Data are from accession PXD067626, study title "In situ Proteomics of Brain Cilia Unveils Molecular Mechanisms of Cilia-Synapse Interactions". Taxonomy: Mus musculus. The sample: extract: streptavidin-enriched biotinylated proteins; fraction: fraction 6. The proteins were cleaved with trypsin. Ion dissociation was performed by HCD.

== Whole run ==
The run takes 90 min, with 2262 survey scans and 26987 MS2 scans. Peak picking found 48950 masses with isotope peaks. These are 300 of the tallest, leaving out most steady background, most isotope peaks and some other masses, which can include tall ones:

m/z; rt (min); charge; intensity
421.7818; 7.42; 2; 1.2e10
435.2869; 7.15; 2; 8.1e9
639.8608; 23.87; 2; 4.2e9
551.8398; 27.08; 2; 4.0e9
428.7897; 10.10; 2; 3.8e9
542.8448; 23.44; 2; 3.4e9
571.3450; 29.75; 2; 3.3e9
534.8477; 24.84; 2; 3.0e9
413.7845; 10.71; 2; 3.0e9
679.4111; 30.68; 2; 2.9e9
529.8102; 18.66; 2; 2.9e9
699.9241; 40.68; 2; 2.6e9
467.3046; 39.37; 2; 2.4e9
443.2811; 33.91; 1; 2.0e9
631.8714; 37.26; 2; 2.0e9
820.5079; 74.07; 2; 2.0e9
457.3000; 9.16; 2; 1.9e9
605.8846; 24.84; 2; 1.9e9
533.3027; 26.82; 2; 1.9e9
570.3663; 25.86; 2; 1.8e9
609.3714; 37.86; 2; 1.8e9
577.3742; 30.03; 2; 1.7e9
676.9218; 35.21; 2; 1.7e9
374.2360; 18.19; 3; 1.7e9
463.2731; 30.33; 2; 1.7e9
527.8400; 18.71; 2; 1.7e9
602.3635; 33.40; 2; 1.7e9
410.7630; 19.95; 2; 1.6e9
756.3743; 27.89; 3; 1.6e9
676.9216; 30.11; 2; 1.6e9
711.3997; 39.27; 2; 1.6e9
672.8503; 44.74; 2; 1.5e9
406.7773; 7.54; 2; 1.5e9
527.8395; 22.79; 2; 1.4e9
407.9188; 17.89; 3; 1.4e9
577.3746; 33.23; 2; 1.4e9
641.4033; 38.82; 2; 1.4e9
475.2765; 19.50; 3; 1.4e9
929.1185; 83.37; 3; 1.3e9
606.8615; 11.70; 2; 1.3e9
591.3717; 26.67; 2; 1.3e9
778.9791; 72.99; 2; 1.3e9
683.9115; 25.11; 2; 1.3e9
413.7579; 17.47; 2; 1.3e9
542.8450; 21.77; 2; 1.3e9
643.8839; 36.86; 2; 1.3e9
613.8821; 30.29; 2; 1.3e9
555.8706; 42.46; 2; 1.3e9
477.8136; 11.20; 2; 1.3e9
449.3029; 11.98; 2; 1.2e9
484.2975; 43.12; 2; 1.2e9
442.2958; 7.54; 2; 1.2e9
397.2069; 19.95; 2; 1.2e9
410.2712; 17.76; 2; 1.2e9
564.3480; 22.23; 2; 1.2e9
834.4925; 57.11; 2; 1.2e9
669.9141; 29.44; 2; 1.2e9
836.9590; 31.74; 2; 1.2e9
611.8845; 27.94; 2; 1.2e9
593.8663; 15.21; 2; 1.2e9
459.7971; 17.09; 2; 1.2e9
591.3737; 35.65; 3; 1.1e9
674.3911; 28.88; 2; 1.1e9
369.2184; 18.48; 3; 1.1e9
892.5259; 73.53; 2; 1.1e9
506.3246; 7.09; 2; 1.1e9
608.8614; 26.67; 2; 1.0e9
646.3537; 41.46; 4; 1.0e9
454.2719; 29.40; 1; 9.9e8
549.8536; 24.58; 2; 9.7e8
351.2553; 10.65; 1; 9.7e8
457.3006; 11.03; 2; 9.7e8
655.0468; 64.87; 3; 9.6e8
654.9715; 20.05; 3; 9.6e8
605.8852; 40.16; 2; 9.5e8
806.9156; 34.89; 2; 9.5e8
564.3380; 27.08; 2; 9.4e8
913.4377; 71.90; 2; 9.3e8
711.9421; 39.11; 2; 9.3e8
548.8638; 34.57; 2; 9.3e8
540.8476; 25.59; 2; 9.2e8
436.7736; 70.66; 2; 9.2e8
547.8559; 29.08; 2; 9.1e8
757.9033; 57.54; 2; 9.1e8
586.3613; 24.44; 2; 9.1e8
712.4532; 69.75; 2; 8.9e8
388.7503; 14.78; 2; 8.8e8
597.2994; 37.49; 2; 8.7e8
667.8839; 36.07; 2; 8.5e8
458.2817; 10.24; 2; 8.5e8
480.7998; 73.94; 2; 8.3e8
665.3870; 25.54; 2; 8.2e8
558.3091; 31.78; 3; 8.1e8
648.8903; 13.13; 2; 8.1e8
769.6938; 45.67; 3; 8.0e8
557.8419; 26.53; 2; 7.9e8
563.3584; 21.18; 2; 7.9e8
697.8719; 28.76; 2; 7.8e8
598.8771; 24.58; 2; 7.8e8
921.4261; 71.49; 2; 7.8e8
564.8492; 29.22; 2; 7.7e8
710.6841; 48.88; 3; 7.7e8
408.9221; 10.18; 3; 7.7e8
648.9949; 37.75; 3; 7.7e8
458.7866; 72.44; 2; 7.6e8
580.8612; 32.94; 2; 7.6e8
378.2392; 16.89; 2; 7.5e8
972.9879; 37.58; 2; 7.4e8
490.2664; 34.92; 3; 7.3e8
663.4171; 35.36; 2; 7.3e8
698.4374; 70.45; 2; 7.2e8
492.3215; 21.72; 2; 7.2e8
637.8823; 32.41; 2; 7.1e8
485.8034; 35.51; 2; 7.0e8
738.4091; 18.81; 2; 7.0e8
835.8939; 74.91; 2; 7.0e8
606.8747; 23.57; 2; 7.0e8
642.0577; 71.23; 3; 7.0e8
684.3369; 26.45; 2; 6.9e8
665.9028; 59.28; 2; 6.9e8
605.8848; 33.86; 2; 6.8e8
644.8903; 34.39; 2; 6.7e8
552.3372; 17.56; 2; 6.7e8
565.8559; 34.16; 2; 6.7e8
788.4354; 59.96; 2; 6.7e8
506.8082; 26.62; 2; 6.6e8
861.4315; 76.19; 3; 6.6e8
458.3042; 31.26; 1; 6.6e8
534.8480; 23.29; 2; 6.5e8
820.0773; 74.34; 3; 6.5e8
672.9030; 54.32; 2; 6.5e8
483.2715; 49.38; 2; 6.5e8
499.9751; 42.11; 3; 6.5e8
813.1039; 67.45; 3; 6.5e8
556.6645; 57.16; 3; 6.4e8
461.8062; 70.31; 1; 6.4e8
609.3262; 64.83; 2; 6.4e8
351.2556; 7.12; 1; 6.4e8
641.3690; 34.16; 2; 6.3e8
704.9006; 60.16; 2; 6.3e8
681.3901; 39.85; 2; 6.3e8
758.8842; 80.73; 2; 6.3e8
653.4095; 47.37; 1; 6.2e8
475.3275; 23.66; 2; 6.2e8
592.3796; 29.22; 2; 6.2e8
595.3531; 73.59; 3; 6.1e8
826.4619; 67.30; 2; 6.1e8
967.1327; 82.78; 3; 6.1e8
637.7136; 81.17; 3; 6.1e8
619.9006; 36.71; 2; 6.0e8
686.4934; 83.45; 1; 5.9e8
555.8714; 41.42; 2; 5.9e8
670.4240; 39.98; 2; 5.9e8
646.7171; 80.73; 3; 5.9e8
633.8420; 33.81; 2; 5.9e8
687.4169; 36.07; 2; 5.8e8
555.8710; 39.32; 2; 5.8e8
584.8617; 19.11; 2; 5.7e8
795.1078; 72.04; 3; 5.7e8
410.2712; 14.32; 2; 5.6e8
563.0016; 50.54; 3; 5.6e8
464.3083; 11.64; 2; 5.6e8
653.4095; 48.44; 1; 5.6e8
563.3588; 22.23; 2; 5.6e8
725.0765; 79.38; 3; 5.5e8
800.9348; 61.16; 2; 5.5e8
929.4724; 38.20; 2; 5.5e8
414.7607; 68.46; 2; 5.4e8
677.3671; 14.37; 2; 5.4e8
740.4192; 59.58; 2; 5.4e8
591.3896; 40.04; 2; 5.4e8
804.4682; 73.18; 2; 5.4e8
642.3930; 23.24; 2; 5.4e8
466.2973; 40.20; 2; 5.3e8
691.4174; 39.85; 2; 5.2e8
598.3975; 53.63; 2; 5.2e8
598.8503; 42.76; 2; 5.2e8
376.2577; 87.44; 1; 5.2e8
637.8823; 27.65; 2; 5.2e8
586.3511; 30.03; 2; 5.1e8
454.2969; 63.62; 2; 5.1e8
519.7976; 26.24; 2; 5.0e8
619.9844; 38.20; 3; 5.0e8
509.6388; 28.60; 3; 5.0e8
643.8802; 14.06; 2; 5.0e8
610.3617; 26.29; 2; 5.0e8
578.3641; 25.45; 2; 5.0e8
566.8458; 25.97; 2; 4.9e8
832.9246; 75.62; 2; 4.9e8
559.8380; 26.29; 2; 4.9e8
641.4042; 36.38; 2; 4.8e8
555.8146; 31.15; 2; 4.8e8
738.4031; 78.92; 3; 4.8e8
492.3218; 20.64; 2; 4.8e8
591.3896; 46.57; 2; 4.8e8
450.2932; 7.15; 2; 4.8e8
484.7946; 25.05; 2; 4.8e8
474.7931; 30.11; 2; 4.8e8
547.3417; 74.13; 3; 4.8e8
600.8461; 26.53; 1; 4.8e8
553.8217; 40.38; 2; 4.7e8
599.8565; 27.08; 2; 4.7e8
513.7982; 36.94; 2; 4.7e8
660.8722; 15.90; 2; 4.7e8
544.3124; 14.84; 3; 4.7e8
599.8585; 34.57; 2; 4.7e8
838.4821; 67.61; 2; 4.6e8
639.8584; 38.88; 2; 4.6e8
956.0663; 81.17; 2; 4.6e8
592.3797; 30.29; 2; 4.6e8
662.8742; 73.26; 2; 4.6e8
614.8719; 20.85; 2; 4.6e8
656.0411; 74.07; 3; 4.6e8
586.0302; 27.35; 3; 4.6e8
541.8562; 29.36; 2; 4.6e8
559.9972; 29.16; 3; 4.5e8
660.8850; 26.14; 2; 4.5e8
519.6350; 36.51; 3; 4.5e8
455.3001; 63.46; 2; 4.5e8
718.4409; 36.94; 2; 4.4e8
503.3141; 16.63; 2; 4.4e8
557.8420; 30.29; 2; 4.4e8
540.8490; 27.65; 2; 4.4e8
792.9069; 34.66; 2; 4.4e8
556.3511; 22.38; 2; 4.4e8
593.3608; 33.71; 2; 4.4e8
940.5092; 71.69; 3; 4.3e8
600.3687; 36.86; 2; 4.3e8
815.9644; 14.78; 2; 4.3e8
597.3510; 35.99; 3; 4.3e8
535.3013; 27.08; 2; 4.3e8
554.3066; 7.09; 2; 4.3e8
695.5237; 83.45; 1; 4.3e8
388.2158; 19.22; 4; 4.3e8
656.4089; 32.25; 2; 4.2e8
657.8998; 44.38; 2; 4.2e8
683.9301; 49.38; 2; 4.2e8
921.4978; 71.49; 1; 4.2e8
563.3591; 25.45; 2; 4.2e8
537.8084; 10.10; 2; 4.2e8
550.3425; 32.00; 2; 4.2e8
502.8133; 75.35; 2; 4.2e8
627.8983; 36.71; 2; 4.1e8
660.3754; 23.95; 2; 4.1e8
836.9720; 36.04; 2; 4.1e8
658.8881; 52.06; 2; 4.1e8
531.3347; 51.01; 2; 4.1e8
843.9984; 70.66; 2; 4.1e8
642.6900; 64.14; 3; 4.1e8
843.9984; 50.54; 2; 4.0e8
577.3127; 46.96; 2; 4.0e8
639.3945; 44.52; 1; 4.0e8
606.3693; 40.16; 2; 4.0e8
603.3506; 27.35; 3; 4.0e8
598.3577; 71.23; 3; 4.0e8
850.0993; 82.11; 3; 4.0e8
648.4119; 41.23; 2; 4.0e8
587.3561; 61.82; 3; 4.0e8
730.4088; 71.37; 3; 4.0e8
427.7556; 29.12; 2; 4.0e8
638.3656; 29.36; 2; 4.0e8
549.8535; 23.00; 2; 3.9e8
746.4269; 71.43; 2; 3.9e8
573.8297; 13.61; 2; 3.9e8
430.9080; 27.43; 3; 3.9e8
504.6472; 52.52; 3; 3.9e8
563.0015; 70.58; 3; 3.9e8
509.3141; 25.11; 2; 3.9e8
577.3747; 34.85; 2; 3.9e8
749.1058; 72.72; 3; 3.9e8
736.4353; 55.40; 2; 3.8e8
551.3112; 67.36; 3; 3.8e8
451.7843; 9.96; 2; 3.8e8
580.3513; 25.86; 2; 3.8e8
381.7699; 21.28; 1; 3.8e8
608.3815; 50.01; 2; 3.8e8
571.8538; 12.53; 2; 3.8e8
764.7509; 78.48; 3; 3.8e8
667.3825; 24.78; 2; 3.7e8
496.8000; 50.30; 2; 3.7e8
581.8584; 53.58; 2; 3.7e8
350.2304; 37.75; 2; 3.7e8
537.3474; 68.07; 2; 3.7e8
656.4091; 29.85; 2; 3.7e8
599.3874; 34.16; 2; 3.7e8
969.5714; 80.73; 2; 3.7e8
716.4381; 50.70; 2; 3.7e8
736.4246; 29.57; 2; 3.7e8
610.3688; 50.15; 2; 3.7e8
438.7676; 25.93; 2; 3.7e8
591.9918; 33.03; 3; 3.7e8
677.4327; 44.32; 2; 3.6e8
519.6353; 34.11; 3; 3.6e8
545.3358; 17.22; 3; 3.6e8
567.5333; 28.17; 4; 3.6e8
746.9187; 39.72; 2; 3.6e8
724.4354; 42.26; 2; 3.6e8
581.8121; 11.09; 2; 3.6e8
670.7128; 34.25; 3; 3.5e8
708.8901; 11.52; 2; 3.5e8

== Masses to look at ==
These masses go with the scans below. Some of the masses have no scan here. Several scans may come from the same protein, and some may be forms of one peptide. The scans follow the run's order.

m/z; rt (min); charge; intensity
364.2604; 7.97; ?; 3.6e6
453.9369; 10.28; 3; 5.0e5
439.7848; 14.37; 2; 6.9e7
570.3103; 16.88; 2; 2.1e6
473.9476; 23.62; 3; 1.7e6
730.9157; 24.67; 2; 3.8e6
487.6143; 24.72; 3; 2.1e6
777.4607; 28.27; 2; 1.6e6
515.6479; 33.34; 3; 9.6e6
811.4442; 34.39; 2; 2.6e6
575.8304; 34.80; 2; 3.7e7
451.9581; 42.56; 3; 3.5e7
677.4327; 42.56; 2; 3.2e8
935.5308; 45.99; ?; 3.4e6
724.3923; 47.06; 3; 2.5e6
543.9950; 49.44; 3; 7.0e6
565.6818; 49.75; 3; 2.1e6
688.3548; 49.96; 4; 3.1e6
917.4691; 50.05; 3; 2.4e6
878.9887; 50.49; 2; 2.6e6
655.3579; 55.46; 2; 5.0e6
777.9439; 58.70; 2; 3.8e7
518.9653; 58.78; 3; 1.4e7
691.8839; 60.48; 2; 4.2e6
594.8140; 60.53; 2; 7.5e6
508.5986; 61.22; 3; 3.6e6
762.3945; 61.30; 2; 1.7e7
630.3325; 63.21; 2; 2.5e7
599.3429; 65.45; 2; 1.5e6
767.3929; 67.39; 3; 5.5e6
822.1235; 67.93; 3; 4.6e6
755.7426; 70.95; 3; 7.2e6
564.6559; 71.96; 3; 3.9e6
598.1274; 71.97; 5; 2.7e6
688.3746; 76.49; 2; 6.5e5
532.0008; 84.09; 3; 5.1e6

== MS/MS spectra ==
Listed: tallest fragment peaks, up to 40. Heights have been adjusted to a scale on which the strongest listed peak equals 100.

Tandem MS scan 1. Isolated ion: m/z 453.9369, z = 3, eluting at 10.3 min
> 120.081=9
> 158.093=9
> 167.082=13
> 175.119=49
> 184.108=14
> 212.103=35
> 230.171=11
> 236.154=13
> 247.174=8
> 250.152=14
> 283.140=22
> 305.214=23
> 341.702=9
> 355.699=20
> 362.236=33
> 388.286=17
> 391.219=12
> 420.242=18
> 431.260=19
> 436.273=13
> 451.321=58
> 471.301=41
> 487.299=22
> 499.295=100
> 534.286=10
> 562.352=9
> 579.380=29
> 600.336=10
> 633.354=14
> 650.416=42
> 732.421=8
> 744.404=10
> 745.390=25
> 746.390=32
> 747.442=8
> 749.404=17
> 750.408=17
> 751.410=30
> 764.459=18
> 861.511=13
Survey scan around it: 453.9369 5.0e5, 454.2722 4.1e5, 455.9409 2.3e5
Annotated peaks:
ion	m/z
internal PN-28	184.108
internal PN	212.103
b2^2	250.152
internal PNA	283.140
tag ion	305.214
b4^2	355.699
b1	362.236
b5^2	391.219
y5^2	431.260
y1	451.321
a2	471.301
b2	499.295
y2-17	562.352
y2	579.380
y3	650.416
y4	764.459
y5	861.511
Call: [TMTpro]-GHPNAQK[TMTpro]
ID confidence: firm, 99%

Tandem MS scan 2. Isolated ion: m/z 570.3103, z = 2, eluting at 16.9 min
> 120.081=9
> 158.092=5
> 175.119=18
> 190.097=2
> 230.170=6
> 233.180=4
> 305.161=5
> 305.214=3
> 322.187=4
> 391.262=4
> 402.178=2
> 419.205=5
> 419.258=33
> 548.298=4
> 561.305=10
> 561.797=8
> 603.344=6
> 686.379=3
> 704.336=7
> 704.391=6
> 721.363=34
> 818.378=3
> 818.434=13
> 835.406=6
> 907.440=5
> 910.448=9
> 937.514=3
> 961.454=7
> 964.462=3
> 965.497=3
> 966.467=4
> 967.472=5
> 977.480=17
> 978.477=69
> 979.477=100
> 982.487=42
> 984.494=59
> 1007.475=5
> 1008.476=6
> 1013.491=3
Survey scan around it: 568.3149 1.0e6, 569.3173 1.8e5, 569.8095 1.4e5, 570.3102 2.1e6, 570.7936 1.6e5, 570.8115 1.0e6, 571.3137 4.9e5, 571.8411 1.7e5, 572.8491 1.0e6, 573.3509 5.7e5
Annotated peaks:
ion	m/z
immonium F	120.081
y1-17	158.092
y1	175.119
y2-17	305.161
tag ion	305.214
y2	322.187
a1	391.262
y3-17	419.205
b1	419.258
parent-18^2	561.305
parent-17^2	561.797
b3	603.344
b4-18	686.379
y6-17	704.336
b4	704.391
y6	721.363
b5	818.434
b6	965.497
Call: [TMTpro]-NPSTNFR
ID confidence: firm, 99%

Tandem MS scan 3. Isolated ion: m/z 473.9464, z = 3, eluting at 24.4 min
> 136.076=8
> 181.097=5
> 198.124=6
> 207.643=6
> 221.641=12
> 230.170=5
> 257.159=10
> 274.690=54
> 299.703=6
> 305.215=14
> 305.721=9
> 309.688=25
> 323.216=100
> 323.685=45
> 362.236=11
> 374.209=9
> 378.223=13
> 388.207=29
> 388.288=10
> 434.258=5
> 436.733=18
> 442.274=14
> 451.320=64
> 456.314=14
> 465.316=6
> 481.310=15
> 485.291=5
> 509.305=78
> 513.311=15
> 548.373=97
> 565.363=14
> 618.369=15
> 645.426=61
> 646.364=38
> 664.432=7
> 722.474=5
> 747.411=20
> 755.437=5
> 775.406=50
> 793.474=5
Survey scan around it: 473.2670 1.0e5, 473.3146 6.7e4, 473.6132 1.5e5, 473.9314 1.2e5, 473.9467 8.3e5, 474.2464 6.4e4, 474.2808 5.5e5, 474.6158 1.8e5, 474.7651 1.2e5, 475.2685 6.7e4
Annotated peaks:
ion	m/z
y2^2	274.690
tag ion	305.215
y3^2	323.216
b3^2	323.685
b1	362.236
b4^2	388.207
b5^2	436.733
y1	451.320
a2	481.310
b2	509.305
y2	548.373
a3	618.369
y3	645.426
b3	646.364
a4	747.411
b4	775.406
Call: [TMTpro]-GFHEPPK[TMTpro]
ID confidence: firm, 99%

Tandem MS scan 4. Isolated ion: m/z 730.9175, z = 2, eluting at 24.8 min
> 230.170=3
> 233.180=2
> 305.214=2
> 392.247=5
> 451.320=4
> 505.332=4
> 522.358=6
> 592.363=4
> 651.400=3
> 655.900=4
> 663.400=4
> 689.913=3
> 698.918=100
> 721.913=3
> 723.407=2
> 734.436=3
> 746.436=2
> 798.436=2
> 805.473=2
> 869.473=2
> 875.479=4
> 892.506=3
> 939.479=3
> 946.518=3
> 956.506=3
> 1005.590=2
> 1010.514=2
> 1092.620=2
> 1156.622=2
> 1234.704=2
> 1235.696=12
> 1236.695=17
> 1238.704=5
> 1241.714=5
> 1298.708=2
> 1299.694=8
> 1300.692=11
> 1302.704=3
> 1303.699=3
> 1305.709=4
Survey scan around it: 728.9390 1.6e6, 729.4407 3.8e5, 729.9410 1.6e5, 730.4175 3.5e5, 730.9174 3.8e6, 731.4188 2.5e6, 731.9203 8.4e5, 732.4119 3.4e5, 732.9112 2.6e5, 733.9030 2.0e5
Annotated peaks:
ion	m/z
tag ion	305.214
b1	392.247
y1	451.320
b2	505.332
y2	522.358
b3	592.363
y3	651.400
b4	663.400
parent-64^2	698.918
parent-18^2	721.913
y4-64	734.436
b5-64	746.436
y4	798.436
y5-64	805.473
y5	869.473
b6-64	875.479
y6-64	892.506
b6	939.479
b7-64	946.518
y6	956.506
y7-64	1005.590
b7	1010.514
Call: [TMTpro]-SLSAM[Oxidation]EAK[TMTpro]
ID confidence: firm, 99%

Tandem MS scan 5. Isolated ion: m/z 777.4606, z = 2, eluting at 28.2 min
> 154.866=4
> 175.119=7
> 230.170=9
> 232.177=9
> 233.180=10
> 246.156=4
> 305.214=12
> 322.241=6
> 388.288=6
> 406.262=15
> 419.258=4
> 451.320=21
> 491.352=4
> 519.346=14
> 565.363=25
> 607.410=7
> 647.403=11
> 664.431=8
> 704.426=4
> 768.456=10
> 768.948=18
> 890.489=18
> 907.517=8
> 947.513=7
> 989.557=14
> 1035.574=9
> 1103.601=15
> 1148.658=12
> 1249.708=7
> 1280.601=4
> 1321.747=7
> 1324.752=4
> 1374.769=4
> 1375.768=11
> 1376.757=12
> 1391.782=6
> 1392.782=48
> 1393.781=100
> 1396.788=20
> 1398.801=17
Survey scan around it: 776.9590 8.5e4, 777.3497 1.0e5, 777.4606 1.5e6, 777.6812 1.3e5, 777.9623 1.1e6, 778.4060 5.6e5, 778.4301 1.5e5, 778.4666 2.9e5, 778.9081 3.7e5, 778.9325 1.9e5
Annotated peaks:
ion	m/z
tag ion	305.214
b1	406.262
y1	451.320
a2	491.352
b2	519.346
y2	565.363
b3	647.403
y3	664.431
parent-18^2	768.456
parent-17^2	768.948
b5	890.489
y5	907.517
b6	989.557
y6	1035.574
b7	1103.601
y7	1148.658
Call: [TMTpro]-TLQENVNK[TMTpro]
ID confidence: firm, 99%

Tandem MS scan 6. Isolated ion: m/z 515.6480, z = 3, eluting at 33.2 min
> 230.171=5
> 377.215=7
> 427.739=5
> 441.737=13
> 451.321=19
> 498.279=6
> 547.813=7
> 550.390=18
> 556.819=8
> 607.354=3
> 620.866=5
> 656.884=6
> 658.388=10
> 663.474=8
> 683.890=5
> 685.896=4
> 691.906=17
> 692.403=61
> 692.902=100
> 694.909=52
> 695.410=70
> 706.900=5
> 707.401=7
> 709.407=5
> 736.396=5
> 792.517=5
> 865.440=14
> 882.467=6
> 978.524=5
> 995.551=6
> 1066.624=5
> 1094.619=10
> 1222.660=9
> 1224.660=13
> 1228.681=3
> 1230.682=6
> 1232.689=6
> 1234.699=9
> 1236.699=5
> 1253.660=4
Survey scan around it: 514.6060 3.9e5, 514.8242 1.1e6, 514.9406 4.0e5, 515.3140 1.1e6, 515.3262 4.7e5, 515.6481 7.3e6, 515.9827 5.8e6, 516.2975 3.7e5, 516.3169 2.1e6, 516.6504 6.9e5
Annotated peaks:
ion	m/z
b3^2	377.215
b4^2	441.737
y1	451.321
b5^2	498.279
b6^2	547.813
y2	550.390
b2-17	607.354
y3	663.474
b3-17	736.396
y4	792.517
b4-17	865.440
b4	882.467
b5-17	978.524
b5	995.551
a6	1066.624
b6	1094.619
Call: [TMTpro]-RYEEIVK[TMTpro]
ID confidence: firm, 99%

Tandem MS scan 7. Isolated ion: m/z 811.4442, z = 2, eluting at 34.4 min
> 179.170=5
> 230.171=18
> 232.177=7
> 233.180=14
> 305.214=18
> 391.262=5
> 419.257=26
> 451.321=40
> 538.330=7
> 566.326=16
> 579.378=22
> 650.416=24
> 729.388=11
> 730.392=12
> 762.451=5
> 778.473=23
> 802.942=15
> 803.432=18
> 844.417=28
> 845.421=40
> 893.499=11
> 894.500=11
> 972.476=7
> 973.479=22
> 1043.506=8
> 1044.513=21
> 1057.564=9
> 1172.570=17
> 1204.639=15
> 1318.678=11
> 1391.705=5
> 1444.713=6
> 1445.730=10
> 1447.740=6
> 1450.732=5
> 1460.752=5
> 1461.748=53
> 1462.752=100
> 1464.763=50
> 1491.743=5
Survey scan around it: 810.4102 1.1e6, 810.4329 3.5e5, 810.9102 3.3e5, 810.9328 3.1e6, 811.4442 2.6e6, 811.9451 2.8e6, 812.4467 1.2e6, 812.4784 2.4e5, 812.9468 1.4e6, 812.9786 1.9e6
Annotated peaks:
ion	m/z
tag ion	305.214
a1	391.262
b1	419.257
y1	451.321
a2	538.330
b2	566.326
y2	579.378
y3	650.416
b3	729.388
y4	778.473
b4	844.417
y5	893.499
y5 isotope	894.500
b5	972.476
b6	1043.506
Call: [TMTpro]-NFYDQAQK[TMTpro]
ID confidence: firm, 99%

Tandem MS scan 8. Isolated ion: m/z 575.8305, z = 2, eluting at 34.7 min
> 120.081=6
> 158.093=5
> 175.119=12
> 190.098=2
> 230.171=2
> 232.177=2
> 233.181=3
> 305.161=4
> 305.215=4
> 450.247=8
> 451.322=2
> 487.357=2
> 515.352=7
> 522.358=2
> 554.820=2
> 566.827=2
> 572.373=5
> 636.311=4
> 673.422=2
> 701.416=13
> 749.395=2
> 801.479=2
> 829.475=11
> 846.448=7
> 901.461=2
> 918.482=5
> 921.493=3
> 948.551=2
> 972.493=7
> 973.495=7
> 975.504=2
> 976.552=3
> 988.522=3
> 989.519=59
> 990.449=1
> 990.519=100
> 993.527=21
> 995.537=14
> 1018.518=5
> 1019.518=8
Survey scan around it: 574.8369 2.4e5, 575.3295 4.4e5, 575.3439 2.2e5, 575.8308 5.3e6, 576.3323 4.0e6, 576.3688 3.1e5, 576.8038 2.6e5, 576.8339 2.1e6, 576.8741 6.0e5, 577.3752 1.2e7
Annotated peaks:
ion	m/z
immonium F	120.081
y1-17	158.093
y1	175.119
y2-17	305.161
tag ion	305.215
y3	450.247
a2	487.357
b2	515.352
parent-18^2	566.827
b3	572.373
y5	636.311
a4	673.422
b4	701.416
y6	749.395
a5	801.479
b5	829.475
a6	948.551
b6	976.552
Call: [TMTpro]-PLGEQFR
ID confidence: firm, 99%

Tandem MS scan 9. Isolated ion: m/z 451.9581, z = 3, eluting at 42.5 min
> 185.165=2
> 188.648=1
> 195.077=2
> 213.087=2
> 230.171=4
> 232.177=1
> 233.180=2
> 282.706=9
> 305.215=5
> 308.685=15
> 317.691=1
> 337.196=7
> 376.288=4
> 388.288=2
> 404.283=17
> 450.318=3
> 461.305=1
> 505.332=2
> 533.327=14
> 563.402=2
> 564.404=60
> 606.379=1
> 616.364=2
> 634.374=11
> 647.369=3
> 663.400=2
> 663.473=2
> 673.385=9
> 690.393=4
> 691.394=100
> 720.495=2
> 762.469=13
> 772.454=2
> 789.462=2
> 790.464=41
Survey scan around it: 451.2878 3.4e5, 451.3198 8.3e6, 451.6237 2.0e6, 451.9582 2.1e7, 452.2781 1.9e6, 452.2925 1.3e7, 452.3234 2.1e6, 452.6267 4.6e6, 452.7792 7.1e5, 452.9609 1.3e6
Annotated peaks:
ion	m/z
y2^2	282.706
tag ion	305.215
a1	376.288
b1	404.283
a2	505.332
b2	533.327
y2	564.404
a3	606.379
b3-18	616.364
b3	634.374
a4	663.400
y3	663.473
b4-18	673.385
b4	691.394
y4	720.495
a5	762.469
b5-18	772.454
b5	790.464
Call: [TMTpro]-VETGVLK[TMTpro]
ID confidence: firm, 98%

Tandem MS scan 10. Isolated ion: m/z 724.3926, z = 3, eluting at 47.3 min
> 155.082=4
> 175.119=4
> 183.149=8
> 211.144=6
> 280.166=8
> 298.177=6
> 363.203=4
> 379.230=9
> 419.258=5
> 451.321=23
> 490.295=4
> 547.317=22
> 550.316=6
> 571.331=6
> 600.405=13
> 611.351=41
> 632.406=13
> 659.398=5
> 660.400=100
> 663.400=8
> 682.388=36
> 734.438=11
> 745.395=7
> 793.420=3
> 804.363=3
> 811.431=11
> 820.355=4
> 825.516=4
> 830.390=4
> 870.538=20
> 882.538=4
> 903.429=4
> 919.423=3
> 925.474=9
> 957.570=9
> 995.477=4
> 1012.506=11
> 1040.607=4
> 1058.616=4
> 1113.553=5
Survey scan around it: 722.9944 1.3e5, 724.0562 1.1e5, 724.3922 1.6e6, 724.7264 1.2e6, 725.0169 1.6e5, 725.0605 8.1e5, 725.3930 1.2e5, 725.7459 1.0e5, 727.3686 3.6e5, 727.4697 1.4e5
Annotated peaks:
ion	m/z
internal LP-28	183.149
internal LP	211.144
internal PLS-18	280.166
internal PLS	298.177
b1	419.258
y1	451.321
b2	490.295
b3	547.317
y2	611.351
a4	632.406
b4	660.400
y3	682.388
y4-18	793.420
y4	811.431
b6	870.538
y5	925.474
b7	957.570
y6-17	995.477
y6	1012.506
b8-18	1040.607
b8	1058.616
y7	1113.553
Call: [TMTpro]-NAGLPLSTTSNEAC[Carbamidomethyl]K[TMTpro]
ID confidence: firm, 99%

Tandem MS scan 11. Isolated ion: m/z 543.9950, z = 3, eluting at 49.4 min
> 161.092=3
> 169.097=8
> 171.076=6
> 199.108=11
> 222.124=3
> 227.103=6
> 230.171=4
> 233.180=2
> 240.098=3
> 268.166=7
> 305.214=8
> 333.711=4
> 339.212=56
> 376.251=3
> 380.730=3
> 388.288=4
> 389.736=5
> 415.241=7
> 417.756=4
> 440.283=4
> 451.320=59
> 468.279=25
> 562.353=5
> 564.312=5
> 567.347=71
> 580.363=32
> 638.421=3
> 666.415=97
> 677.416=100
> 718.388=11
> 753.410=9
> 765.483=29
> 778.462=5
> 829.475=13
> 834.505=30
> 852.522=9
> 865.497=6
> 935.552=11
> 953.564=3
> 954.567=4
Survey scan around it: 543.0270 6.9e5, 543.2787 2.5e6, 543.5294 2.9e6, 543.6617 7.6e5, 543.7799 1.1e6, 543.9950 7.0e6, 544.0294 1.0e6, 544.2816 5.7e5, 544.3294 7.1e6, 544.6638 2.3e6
Annotated peaks:
ion	m/z
internal TP	199.108
internal PE	227.103
tag ion	305.214
y3^2	339.212
y4-18^2	380.730
y4^2	389.736
a1	440.283
y1	451.320
b1	468.279
y2-18	562.353
b2	567.347
y2	580.363
a3	638.421
b3	666.415
y3	677.416
b4	765.483
y4	778.462
b5-18	834.505
b5	852.522
y5	865.497
b6-18	935.552
b6	953.564
Call: [TMTpro]-YVVVSTPEK[TMTpro]
ID confidence: firm, 99%

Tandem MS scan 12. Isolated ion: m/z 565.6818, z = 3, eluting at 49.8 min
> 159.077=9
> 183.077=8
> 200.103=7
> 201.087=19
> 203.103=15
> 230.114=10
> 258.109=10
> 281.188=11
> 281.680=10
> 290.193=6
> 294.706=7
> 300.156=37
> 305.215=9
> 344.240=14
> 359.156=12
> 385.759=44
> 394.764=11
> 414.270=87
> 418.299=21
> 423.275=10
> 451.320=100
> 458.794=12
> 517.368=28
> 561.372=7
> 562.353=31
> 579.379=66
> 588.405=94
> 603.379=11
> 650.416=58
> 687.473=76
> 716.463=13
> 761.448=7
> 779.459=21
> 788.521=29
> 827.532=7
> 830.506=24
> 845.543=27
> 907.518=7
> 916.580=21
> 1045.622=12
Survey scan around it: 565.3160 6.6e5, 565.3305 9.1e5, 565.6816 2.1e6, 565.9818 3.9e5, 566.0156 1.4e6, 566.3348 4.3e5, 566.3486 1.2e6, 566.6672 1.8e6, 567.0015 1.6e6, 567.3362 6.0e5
Annotated peaks:
ion	m/z
internal TG	159.077
internal AE-18	183.077
internal AQ	200.103
internal AE	201.087
internal TGA	230.114
internal GAE	258.109
y2-17^2	281.680
y2^2	290.193
tag ion	305.215
internal TGAE	359.156
b1	418.299
y1	451.320
b2	517.368
y2-18	561.372
y2-17	562.353
y2	579.379
b3	588.405
y3	650.416
b4	687.473
y4-18	761.448
y4	779.459
b5	788.521
b6-18	827.532
b6	845.543
y6	907.518
b7	916.580
b8	1045.622
Call: [TMTpro]-IVAVTGAEAQK[TMTpro]
ID confidence: firm, 99%

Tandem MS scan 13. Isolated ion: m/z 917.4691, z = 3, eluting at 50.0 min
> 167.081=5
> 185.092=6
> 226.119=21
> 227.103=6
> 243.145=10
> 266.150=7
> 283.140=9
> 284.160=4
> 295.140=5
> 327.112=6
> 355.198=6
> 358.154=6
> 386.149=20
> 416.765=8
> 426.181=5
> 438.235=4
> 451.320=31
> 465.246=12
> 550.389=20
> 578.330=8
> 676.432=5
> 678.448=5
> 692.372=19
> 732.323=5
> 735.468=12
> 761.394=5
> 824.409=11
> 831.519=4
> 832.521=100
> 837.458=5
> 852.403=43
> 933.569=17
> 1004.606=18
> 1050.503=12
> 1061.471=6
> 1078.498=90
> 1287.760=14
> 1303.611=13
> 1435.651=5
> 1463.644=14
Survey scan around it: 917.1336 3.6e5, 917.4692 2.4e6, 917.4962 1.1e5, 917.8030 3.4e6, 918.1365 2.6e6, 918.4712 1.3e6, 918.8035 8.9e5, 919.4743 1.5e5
Annotated peaks:
ion	m/z
internal PS-18	167.081
internal PS	185.092
internal PQ	226.119
internal PE	227.103
internal PSV-18	266.150
internal PGQ	283.140
internal PSV	284.160
internal PSVA	355.198
internal PQC[Carbamidomethyl]	386.149
y5^2	416.765
y1	451.320
b1	465.246
y2	550.389
b2	578.330
y3	678.448
b3	692.372
y4	735.468
a4	824.409
y5	832.521
b4	852.403
y6	933.569
y7	1004.606
a6	1050.503
b6-17	1061.471
b6	1078.498
y10	1287.760
b8	1303.611
a9	1435.651
b9	1463.644
Call: [TMTpro]-C[Carbamidomethyl]LNC[Carbamidomethyl]PEPQC[Carbamidomethyl]PSVATPGQVK[TMTpro]
ID confidence: firm, 99%

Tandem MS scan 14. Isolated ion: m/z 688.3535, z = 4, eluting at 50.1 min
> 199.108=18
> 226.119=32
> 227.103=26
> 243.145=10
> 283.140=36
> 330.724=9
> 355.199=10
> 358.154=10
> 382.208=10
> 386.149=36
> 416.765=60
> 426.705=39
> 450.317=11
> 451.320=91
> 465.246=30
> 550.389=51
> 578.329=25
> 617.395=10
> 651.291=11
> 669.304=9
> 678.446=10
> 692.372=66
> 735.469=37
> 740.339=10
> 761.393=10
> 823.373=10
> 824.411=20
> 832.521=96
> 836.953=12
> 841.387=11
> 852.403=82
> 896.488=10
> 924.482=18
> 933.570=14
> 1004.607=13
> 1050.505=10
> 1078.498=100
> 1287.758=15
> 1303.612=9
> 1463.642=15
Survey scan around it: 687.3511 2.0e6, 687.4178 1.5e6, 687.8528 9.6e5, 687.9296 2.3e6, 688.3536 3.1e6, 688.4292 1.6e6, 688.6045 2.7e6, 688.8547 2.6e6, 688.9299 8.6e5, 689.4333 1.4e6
Same neutral mass as scan 13, at another charge and at about the same time. Shared peaks include that scan's y2, y3, y4, y5, y5^2, y6, y7 and y10.
Annotated peaks:
ion	m/z
internal TP	199.108
internal PQ	226.119
internal PE	227.103
internal PGQ	283.140
internal PSVA	355.199
internal PGQV	382.208
internal PQC[Carbamidomethyl]	386.149
y5^2	416.765
y1	451.320
b1	465.246
y2	550.389
b2	578.329
internal PQC[Carbamidomethyl]PSV	669.304
y3	678.446
b3	692.372
y4	735.469
a4	824.411
y5	832.521
y13^2	836.953
b4	852.403
y6	933.570
y7	1004.607
a6	1050.505
b6	1078.498
y10	1287.758
b8	1303.612
b9	1463.642
Call: [TMTpro]-C[Carbamidomethyl]LNC[Carbamidomethyl]PEPQC[Carbamidomethyl]PSVATPGQVK[TMTpro]
ID confidence: firm, 99%

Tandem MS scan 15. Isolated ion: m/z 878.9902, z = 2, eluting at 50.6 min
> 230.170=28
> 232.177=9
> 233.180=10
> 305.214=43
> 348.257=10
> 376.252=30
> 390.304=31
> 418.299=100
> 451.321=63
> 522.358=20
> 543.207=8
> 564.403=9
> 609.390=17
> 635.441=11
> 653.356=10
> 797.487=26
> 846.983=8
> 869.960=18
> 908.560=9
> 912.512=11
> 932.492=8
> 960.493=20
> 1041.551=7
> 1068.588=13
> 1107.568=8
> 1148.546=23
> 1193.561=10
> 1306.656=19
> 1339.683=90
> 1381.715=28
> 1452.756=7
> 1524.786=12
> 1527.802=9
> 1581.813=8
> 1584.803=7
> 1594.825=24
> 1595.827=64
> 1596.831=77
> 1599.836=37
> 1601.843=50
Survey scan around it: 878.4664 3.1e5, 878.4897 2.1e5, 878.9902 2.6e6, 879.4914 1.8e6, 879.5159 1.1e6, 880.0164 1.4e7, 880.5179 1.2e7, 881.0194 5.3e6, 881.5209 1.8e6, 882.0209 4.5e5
Annotated peaks:
ion	m/z
tag ion	305.214
a1	390.304
b1	418.299
y1	451.321
y2	522.358
internal PNSED	543.207
y4	797.487
y5	912.512
b6	960.493
y6	1041.551
b7	1107.568
b9	1306.656
y9	1339.683
Call: [TMTpro]-LPNSEDFQAK[TMTpro]
ID confidence: firm, 99%

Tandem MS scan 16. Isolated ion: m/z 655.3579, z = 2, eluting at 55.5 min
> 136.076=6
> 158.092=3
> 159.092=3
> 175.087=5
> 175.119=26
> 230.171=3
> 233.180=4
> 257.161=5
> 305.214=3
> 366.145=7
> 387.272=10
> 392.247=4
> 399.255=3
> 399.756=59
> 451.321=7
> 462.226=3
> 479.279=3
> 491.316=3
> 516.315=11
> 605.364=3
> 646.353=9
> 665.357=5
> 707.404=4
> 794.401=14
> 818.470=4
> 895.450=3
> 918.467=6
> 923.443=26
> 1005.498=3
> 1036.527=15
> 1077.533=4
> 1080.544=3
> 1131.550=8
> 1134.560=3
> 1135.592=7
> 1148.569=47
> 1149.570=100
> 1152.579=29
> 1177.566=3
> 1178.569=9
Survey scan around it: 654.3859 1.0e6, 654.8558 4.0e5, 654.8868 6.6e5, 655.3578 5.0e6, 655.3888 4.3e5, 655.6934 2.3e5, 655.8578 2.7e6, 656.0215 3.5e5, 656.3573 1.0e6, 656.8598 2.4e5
Annotated peaks:
ion	m/z
y1-17	158.092
immonium W	159.092
y1	175.119
y2-17	257.161
tag ion	305.214
y3	387.272
b1	392.247
b2	479.279
y4	516.315
parent-18^2	646.353
b3	665.357
b4	794.401
a5	895.450
y7	918.467
b5	923.443
b6	1036.527
b7	1135.592
Call: [TMTpro]-SSWEELVR
ID confidence: firm, 99%

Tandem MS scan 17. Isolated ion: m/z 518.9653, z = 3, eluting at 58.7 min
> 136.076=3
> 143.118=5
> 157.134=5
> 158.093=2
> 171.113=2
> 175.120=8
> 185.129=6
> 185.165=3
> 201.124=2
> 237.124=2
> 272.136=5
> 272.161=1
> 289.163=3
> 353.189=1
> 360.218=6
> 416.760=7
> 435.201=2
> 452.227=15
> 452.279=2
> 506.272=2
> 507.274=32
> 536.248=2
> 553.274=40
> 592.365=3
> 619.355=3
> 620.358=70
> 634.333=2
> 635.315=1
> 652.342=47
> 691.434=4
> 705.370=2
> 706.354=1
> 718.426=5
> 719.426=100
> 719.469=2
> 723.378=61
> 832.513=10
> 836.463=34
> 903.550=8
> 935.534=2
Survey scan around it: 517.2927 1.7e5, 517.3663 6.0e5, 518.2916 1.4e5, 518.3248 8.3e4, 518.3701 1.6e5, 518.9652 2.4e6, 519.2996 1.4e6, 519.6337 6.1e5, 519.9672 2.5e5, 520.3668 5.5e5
Annotated peaks:
ion	m/z
immonium Y	136.076
internal AV-28	143.118
internal IA-28	157.134
y1-17	158.093
internal AV	171.113
y1	175.120
internal IA	185.129
internal VT	201.124
y2-17	272.136
internal AVT	272.161
y2	289.163
y6-18^2	353.189
y3-17	435.201
y3	452.227
b2	507.274
y4-17	536.248
y4	553.274
a3	592.365
b3	620.358
y5-18	634.333
y5-17	635.315
y5	652.342
a4	691.434
y6-18	705.370
y6-17	706.354
b4	719.426
y6	723.378
b5	832.513
y7	836.463
b6	903.550
y8	935.534
Call: [TMTpro]-SDIVIAVTYNR
ID confidence: firm, 99%

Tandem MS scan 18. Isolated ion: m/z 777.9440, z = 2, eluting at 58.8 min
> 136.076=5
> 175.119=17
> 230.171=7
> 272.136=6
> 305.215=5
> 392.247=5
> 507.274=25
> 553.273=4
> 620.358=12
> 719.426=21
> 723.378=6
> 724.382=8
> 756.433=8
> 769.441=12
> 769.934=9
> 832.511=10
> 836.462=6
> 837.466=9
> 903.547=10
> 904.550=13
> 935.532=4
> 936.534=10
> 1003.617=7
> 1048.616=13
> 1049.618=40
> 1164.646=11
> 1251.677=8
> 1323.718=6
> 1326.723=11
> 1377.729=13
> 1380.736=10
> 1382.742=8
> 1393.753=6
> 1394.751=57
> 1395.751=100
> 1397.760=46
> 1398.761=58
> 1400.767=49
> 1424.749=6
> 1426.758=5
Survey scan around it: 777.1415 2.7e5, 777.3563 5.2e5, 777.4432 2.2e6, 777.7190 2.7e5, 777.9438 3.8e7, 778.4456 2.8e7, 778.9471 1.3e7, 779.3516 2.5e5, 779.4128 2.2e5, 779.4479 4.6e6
Same neutral mass as scan 17, in a different charge state and at about the same time. Recurring here: scan 17's b4, b5, b6, y1, y4, y6, y7 and y8.
Annotated peaks:
ion	m/z
immonium Y	136.076
y1	175.119
y2-17	272.136
tag ion	305.215
b1	392.247
b2	507.274
y4	553.273
b3	620.358
b4	719.426
y6	723.378
b5	832.511
y7	836.462
b6	903.547
y8	935.532
y9	1048.616
Call: [TMTpro]-SDIVIAVTYNR
ID confidence: firm, 99%

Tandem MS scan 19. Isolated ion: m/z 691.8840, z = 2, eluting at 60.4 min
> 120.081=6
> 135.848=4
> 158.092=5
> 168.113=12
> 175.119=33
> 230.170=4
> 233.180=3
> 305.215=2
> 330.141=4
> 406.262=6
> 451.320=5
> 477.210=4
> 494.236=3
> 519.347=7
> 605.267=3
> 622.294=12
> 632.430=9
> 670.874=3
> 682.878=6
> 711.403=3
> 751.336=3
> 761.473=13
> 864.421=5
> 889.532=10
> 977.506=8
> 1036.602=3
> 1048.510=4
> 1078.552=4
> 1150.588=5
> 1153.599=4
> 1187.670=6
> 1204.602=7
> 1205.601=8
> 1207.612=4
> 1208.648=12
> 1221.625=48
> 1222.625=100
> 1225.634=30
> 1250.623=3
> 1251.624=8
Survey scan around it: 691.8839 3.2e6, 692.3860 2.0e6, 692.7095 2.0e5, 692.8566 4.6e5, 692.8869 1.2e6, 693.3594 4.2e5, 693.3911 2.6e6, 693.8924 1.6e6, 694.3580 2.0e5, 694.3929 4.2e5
Annotated peaks:
ion	m/z
immonium F	120.081
y1-17	158.092
y1	175.119
tag ion	305.215
y3-17	330.141
b1	406.262
y4-17	477.210
y4	494.236
b2	519.347
y5-17	605.267
y5	622.294
b3	632.430
parent-18^2	682.878
y6	751.336
b4	761.473
y7	864.421
b5	889.532
y8	977.506
b6	1036.602
b8	1208.648
Call: [TMTpro]-TLLEQFGDR
ID confidence: firm, 99%

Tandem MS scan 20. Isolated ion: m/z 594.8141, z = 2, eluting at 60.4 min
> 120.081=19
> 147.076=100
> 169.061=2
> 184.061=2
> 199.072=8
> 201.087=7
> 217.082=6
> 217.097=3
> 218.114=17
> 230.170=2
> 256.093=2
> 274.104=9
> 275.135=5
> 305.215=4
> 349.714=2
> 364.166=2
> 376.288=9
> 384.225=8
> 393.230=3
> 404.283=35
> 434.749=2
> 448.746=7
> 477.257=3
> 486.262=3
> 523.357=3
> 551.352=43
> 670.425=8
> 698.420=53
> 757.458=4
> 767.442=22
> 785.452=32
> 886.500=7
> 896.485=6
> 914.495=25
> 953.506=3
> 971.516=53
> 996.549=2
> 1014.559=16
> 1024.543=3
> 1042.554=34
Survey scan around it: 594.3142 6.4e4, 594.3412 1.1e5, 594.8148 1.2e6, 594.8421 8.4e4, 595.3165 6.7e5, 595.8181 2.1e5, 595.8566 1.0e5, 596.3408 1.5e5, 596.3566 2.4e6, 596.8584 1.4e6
Annotated peaks:
ion	m/z
immonium F	120.081
y1	147.076
internal SE-18	199.072
y2-17	201.087
internal SE	217.082
y2	218.114
internal SEG-18	256.093
internal SEG	274.104
y3	275.135
tag ion	305.215
a1	376.288
b1	404.283
a2	523.357
b2	551.352
a3	670.425
b3	698.420
a4	757.458
b4-18	767.442
b4	785.452
a5	886.500
b5-18	896.485
b5	914.495
b6-18	953.506
b6	971.516
a7	1014.559
b7-18	1024.543
b7	1042.554
Call: [TMTpro]-VFFSEGAQ
ID confidence: firm, 99%

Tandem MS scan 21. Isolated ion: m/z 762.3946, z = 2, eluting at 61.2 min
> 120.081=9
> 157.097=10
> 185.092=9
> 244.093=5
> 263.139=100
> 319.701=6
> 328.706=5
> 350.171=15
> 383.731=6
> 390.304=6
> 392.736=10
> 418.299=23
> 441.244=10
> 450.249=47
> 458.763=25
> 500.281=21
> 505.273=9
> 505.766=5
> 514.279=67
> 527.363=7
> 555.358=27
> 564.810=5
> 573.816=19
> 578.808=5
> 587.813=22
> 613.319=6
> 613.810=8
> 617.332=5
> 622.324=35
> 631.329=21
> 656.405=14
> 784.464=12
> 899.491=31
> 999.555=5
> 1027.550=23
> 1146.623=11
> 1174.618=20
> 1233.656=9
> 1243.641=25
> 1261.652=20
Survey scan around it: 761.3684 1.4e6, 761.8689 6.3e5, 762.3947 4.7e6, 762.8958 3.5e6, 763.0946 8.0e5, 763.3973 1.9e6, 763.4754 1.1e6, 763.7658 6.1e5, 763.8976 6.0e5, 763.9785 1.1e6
Annotated peaks:
ion	m/z
immonium F	120.081
internal SP-28	157.097
internal SP	185.092
internal QD	244.093
y2	263.139
y3	350.171
a1	390.304
b1	418.299
b5-18^2	441.244
b5^2	450.249
b6-18^2	505.273
b6-17^2	505.766
b6^2	514.279
a2	527.363
b2	555.358
b7-18^2	578.808
b7^2	587.813
b8-18^2	622.324
b8^2	631.329
b3	656.405
b4	784.464
b5	899.491
a6	999.555
b6	1027.550
a7	1146.623
b7	1174.618
a8	1233.656
b8-18	1243.641
b8	1261.652
Call: [TMTpro]-LHTQDQFSPF
ID confidence: firm, 99%

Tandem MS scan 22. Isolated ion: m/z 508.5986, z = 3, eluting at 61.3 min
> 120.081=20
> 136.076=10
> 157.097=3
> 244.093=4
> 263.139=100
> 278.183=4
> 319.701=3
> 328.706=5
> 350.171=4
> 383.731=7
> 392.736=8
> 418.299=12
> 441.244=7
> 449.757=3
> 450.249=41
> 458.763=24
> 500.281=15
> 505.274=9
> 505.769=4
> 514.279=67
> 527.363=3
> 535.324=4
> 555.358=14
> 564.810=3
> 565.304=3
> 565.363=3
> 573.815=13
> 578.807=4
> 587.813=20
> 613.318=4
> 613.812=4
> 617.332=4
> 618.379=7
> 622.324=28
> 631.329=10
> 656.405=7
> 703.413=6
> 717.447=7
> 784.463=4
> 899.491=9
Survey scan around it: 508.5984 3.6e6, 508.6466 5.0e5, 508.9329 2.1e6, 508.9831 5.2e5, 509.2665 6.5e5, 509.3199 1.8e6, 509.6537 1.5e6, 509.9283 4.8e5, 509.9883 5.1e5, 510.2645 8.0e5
The same neutral mass as scan 21, in a different charge state and at about the same time. Shared peaks include scan 21's b4, b5, b5^2, b6^2, b7^2, b8^2, y2 and y3.
Annotated peaks:
ion	m/z
immonium F	120.081
internal QD	244.093
y2	263.139
b2^2	278.183
b3-18^2	319.701
b3^2	328.706
y3	350.171
b4-18^2	383.731
b4^2	392.736
b1	418.299
b5-18^2	441.244
b5^2	450.249
b6-18^2	505.274
b6-17^2	505.769
b6^2	514.279
a2	527.363
b2	555.358
b7-18^2	578.807
b7^2	587.813
b8-18^2	622.324
b8^2	631.329
b3	656.405
b4	784.463
b5	899.491
Call: [TMTpro]-LHTQDQFSPF
ID confidence: firm, 99%

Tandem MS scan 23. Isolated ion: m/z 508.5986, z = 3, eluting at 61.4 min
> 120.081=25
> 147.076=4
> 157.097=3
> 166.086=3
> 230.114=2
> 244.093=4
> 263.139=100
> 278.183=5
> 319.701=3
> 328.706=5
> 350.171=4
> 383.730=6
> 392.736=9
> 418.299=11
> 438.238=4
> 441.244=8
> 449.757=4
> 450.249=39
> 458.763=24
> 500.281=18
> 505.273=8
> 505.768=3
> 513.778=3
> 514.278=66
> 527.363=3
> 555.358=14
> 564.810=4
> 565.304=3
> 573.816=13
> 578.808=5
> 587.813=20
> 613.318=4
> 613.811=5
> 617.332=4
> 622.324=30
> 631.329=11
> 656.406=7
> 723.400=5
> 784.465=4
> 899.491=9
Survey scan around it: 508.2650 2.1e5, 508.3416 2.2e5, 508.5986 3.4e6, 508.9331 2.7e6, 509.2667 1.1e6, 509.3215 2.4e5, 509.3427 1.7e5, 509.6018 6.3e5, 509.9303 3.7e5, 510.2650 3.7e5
The same precursor as scan 22 and at about the same time. Recurring here: that scan's b4^2, b5, b5^2, b6^2, b7^2, b8^2, y2 and y3.
Annotated peaks:
ion	m/z
immonium F	120.081
y1	166.086
internal TQ	230.114
internal QD	244.093
y2	263.139
b2^2	278.183
b3-18^2	319.701
b3^2	328.706
y3	350.171
b4-18^2	383.730
b4^2	392.736
b1	418.299
b5-18^2	441.244
b5^2	450.249
b6-18^2	505.273
b6-17^2	505.768
b6^2	514.278
a2	527.363
b2	555.358
b7-18^2	578.808
b7^2	587.813
b8-18^2	622.324
b8^2	631.329
b3	656.406
b4	784.465
b5	899.491
Call: [TMTpro]-LHTQDQFSPF
ID confidence: firm, 99%

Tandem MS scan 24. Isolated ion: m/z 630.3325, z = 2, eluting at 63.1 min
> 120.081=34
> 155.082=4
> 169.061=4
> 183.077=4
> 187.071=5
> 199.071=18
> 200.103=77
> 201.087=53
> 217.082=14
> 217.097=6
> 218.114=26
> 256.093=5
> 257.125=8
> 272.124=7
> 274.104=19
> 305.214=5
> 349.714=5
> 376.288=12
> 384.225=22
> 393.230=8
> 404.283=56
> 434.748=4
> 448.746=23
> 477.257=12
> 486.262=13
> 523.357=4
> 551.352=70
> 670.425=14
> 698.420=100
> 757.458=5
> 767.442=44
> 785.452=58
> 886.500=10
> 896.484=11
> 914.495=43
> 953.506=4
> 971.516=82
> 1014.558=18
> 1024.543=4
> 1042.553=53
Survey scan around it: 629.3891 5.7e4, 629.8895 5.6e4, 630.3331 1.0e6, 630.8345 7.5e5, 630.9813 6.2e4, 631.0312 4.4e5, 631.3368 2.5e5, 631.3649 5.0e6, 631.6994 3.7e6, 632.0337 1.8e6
Against scan 20, the neutral mass is about 71.04 Da heavier. Recurring here: that scan's b1, b2, b3, b4, b5, b6 and b7. Shifted by that mass: scan 20's y1 to 218.114 (y2 here).
Annotated peaks:
ion	m/z
immonium F	120.081
internal EG-18	169.061
internal EG	187.071
internal SE-18	199.071
y2-18	200.103
y2-17	201.087
internal SE	217.082
y2	218.114
internal SEG-18	256.093
internal GAQ	257.125
y3-17	272.124
internal SEG	274.104
tag ion	305.214
a1	376.288
b1	404.283
a2	523.357
b2	551.352
a3	670.425
b3	698.420
a4	757.458
b4-18	767.442
b4	785.452
a5	886.500
b5-18	896.484
b5	914.495
b6-18	953.506
b6	971.516
a7	1014.558
b7-18	1024.543
b7	1042.553
Call: [TMTpro]-VFFSEGAQA
ID confidence: firm, 99%

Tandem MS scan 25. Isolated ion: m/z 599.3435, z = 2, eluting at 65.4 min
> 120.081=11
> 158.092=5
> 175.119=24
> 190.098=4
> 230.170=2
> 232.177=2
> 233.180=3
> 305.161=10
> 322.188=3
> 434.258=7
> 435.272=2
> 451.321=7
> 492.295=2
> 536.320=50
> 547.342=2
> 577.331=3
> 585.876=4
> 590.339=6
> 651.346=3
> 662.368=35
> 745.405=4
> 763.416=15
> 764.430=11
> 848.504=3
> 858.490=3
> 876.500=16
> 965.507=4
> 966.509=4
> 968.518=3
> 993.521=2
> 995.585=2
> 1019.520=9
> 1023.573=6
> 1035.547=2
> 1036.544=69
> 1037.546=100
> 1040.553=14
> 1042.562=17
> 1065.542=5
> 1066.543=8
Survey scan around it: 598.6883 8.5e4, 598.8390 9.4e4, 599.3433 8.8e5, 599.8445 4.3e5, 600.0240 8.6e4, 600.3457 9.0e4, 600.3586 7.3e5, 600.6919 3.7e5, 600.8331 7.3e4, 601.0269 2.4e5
Annotated peaks:
ion	m/z
immonium F	120.081
y1-17	158.092
y1	175.119
y2-17	305.161
y2	322.188
b1	434.258
y3	435.272
y4	536.320
b2	547.342
parent-18^2	590.339
y5	651.346
b3	662.368
b4-18	745.405
b4	763.416
y6	764.430
a5	848.504
b5-18	858.490
b5	876.500
b6	1023.573
Call: [TMTpro]-ELDTLFR
ID confidence: firm, 99%

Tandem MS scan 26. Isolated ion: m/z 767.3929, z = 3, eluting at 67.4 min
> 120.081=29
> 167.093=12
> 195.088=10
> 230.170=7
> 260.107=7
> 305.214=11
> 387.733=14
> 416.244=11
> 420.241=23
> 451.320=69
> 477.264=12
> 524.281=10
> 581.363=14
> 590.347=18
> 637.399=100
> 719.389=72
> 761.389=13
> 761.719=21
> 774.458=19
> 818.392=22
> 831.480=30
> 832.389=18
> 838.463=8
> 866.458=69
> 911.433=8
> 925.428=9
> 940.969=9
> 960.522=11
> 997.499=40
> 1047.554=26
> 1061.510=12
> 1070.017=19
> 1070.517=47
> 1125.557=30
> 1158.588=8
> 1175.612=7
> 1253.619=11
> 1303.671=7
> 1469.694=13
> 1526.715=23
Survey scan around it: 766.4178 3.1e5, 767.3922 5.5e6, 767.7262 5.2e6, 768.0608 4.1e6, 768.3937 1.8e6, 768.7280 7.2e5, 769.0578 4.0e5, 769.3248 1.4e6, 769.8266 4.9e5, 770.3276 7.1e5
Annotated peaks:
ion	m/z
immonium F	120.081
internal GH-28	167.093
internal GH	195.088
internal MQ	260.107
tag ion	305.214
y3^2	387.733
y4^2	416.244
b1	420.241
y1	451.320
b2	477.264
y6^2	524.281
b3	590.347
y2	637.399
b4	719.389
parent-18^3	761.389
parent-17^3	761.719
y3	774.458
y4	831.480
b12^2	832.389
a5	838.463
b5	866.458
b13^2	925.428
y13^2	940.969
y5	960.522
b6	997.499
y6	1047.554
b7	1125.557
y7-17	1158.588
y7	1175.612
b8	1253.619
y8	1303.671
b10	1469.694
b11	1526.715
Call: [TMTpro]-DGLEFMQQSEGHWK[TMTpro]
ID confidence: firm, 99%

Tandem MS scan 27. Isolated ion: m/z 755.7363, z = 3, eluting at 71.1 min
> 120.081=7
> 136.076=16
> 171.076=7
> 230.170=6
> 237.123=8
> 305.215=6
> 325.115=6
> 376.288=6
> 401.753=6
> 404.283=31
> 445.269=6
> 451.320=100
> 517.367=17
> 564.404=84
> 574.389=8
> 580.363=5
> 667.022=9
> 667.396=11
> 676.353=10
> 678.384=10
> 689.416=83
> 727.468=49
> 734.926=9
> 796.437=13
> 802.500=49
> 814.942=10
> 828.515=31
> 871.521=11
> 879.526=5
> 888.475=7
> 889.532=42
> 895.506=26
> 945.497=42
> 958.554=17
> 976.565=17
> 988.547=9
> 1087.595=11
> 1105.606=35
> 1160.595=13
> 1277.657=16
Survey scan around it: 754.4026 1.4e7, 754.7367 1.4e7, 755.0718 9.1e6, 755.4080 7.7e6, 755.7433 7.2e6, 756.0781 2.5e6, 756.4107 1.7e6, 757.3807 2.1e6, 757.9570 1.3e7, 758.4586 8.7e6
Annotated peaks:
ion	m/z
immonium Y	136.076
tag ion	305.215
a1	376.288
b1	404.283
y1	451.320
b2	517.367
y2	564.404
b3	574.389
b4	689.416
y3	727.468
b5	802.500
y4	828.515
b6-18	871.521
b6	889.532
b7-18	958.554
b7	976.565
y5	988.547
b8-18	1087.595
b8	1105.606
y7	1160.595
b10	1277.657
Call: [TMTpro]-VLGDLSSEDGC[Carbamidomethyl]TYLK[TMTpro]
ID confidence: firm, 99%

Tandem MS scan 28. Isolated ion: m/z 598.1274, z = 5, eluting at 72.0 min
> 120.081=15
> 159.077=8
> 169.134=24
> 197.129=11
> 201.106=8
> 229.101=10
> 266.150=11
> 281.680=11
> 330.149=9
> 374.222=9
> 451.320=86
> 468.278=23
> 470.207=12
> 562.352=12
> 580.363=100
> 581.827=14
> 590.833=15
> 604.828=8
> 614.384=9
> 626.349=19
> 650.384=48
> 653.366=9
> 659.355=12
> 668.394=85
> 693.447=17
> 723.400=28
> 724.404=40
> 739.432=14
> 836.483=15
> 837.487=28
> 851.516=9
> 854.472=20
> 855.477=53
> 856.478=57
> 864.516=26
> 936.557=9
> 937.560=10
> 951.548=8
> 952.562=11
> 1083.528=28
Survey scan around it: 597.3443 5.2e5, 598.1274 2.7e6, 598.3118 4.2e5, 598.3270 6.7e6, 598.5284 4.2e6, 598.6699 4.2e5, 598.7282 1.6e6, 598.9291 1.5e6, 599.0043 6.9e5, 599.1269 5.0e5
Annotated peaks:
ion	m/z
internal SA	159.077
internal PV-28	169.134
internal PV	197.129
internal PM-28	201.106
internal PM	229.101
y2-18^2	281.680
internal PMT	330.149
y1	451.320
b1	468.278
y2-18	562.352
y2	580.363
y8-18^2	581.827
y8^2	590.833
y9^2	626.349
b3-18	650.384
b3	668.394
y3	693.447
y5	851.516
y14^2	854.472
b5	864.516
b6	951.548
y6	952.562
Call: [TMTpro]-YLSPVSAEGAQGGTIAPMTGTIEK[TMTpro]
ID confidence: firm, 99%

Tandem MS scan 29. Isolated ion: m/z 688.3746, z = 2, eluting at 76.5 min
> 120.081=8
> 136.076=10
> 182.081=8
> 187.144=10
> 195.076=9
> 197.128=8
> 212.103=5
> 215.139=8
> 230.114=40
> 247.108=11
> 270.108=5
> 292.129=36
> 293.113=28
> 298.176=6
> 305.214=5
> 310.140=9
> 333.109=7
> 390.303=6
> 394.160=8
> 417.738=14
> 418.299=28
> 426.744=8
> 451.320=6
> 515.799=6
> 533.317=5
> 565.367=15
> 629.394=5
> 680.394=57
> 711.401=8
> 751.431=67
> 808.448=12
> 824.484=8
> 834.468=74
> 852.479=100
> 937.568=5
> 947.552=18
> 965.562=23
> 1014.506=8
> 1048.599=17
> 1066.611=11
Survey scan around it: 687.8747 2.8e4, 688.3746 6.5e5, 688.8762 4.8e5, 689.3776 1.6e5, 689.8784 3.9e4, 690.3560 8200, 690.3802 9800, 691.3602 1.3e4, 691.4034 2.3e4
Annotated peaks:
ion	m/z
immonium F	120.081
immonium Y	136.076
y1	182.081
internal TL-28	187.144
internal TL-18	197.128
internal TQ-18	212.103
internal TL	215.139
internal TQ	230.114
y2-18	292.129
y2-17	293.113
tag ion	305.214
y2	310.140
a1	390.303
y3-17	394.160
b1	418.299
b2	565.367
b3	680.394
b4	751.431
a5	824.484
b5-18	834.468
b5	852.479
a6	937.568
b6-18	947.552
b6	965.562
b7-18	1048.599
b7	1066.611
Call: [TMTpro]-LFDATLTQY
ID confidence: firm, 99%

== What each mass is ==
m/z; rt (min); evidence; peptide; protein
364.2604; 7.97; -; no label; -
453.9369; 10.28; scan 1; [TMTpro]-GHPNAQK[TMTpro]; Uvrag
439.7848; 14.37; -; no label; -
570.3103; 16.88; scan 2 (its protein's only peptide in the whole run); [TMTpro]-NPSTNFR; Srm (rests on one peptide)
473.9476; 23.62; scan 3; [TMTpro]-GFHEPPK[TMTpro]; Usp25
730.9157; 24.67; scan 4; [TMTpro]-SLSAM[Oxidation]EAK[TMTpro]; Aars1
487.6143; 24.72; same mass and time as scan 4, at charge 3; [TMTpro]-SLSAM[Oxidation]EAK[TMTpro]; Aars1
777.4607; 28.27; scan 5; [TMTpro]-TLQENVNK[TMTpro]; Xpo5
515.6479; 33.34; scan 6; [TMTpro]-RYEEIVK[TMTpro]; Eef1a1
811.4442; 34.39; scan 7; [TMTpro]-NFYDQAQK[TMTpro]; Ttc38
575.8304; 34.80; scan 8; [TMTpro]-PLGEQFR; Xpo5
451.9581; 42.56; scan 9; [TMTpro]-VETGVLK[TMTpro]; Eef1a1
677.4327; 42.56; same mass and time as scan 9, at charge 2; [TMTpro]-VETGVLK[TMTpro]; Eef1a1
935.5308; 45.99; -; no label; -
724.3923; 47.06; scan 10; [TMTpro]-NAGLPLSTTSNEAC[Carbamidomethyl]K[TMTpro]; Ttc38
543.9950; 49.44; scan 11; [TMTpro]-YVVVSTPEK[TMTpro]; Bsg
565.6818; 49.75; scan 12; [TMTpro]-IVAVTGAEAQK[TMTpro]; Aars1
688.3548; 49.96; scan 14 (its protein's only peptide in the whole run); [TMTpro]-C[Carbamidomethyl]LNC[Carbamidomethyl]PEPQC[Carbamidomethyl]PSVATPGQVK[TMTpro]; Rnf14 (rests on one peptide)
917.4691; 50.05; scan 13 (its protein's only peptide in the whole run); [TMTpro]-C[Carbamidomethyl]LNC[Carbamidomethyl]PEPQC[Carbamidomethyl]PSVATPGQVK[TMTpro]; Rnf14 (rests on one peptide)
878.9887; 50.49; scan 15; [TMTpro]-LPNSEDFQAK[TMTpro]; Uvrag
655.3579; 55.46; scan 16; [TMTpro]-SSWEELVR; Usp25
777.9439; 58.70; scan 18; [TMTpro]-SDIVIAVTYNR; Mccc1
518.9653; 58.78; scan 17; [TMTpro]-SDIVIAVTYNR; Mccc1
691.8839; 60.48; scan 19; [TMTpro]-TLLEQFGDR; Usp25
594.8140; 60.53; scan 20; [TMTpro]-VFFSEGAQ; Mccc1
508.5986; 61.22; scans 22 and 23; [TMTpro]-LHTQDQFSPF; Mccc1
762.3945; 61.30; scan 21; [TMTpro]-LHTQDQFSPF; Mccc1
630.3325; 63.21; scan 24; [TMTpro]-VFFSEGAQA; Mccc1
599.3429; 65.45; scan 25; [TMTpro]-ELDTLFR; Xpo5
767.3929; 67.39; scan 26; [TMTpro]-DGLEFMQQSEGHWK[TMTpro]; Ttc38
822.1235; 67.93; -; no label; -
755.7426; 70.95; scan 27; [TMTpro]-VLGDLSSEDGC[Carbamidomethyl]TYLK[TMTpro]; Mccc1
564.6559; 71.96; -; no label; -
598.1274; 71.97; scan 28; [TMTpro]-YLSPVSAEGAQGGTIAPMTGTIEK[TMTpro]; Mccc1
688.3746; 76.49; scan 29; [TMTpro]-LFDATLTQY; Ttc38
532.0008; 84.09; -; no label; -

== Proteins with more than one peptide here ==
- Scans 1 and 15: 2 peptides of UV radiation resistance-associated protein (Uvrag, Q8K245). These scans cover residues 170-176 and 345-354 of its 698 residues.
- Scans 3, 16 and 19: 3 peptides of Ubiquitin carboxyl-terminal hydrolase 25 (Usp25, P57080). These scans cover residues 632-639, 824-832 and 1021-1027 of its 1055 residues.
- Scans 4 and 12: 2 peptides of Alanine--tRNA ligase, cytoplasmic (Aars1, Q8BGQ7). These scans cover residues 752-762 and 773-780 of its 968 residues.
- Scans 5, 8 and 25: 3 peptides of Exportin-5 (Xpo5, Q924C1). These scans cover residues 138-144, 196-203 and 1161-1167 of its 1204 residues.
- Scans 6 and 9: 2 peptides of Elongation factor 1-alpha 1 (Eef1a1, P10126). These scans cover residues 166-172 and 267-273 of its 462 residues.
- Scans 7, 10, 26 and 29: 4 peptides of Tetratricopeptide repeat protein 38 (Ttc38, A3KMP2). These scans cover residues 11-34, 190-197 and 228-241 of its 465 residues.
- Scans 17, 18, 20, 21, 22, 23, 24, 27 and 28: 6 peptides of Methylcrotonoyl-CoA carboxylase subunit alpha, mitochondrial (Mccc1, Q99MR8). These scans cover residues 524-533, 556-566, 581-595, 632-655 and 693-701 of its 717 residues.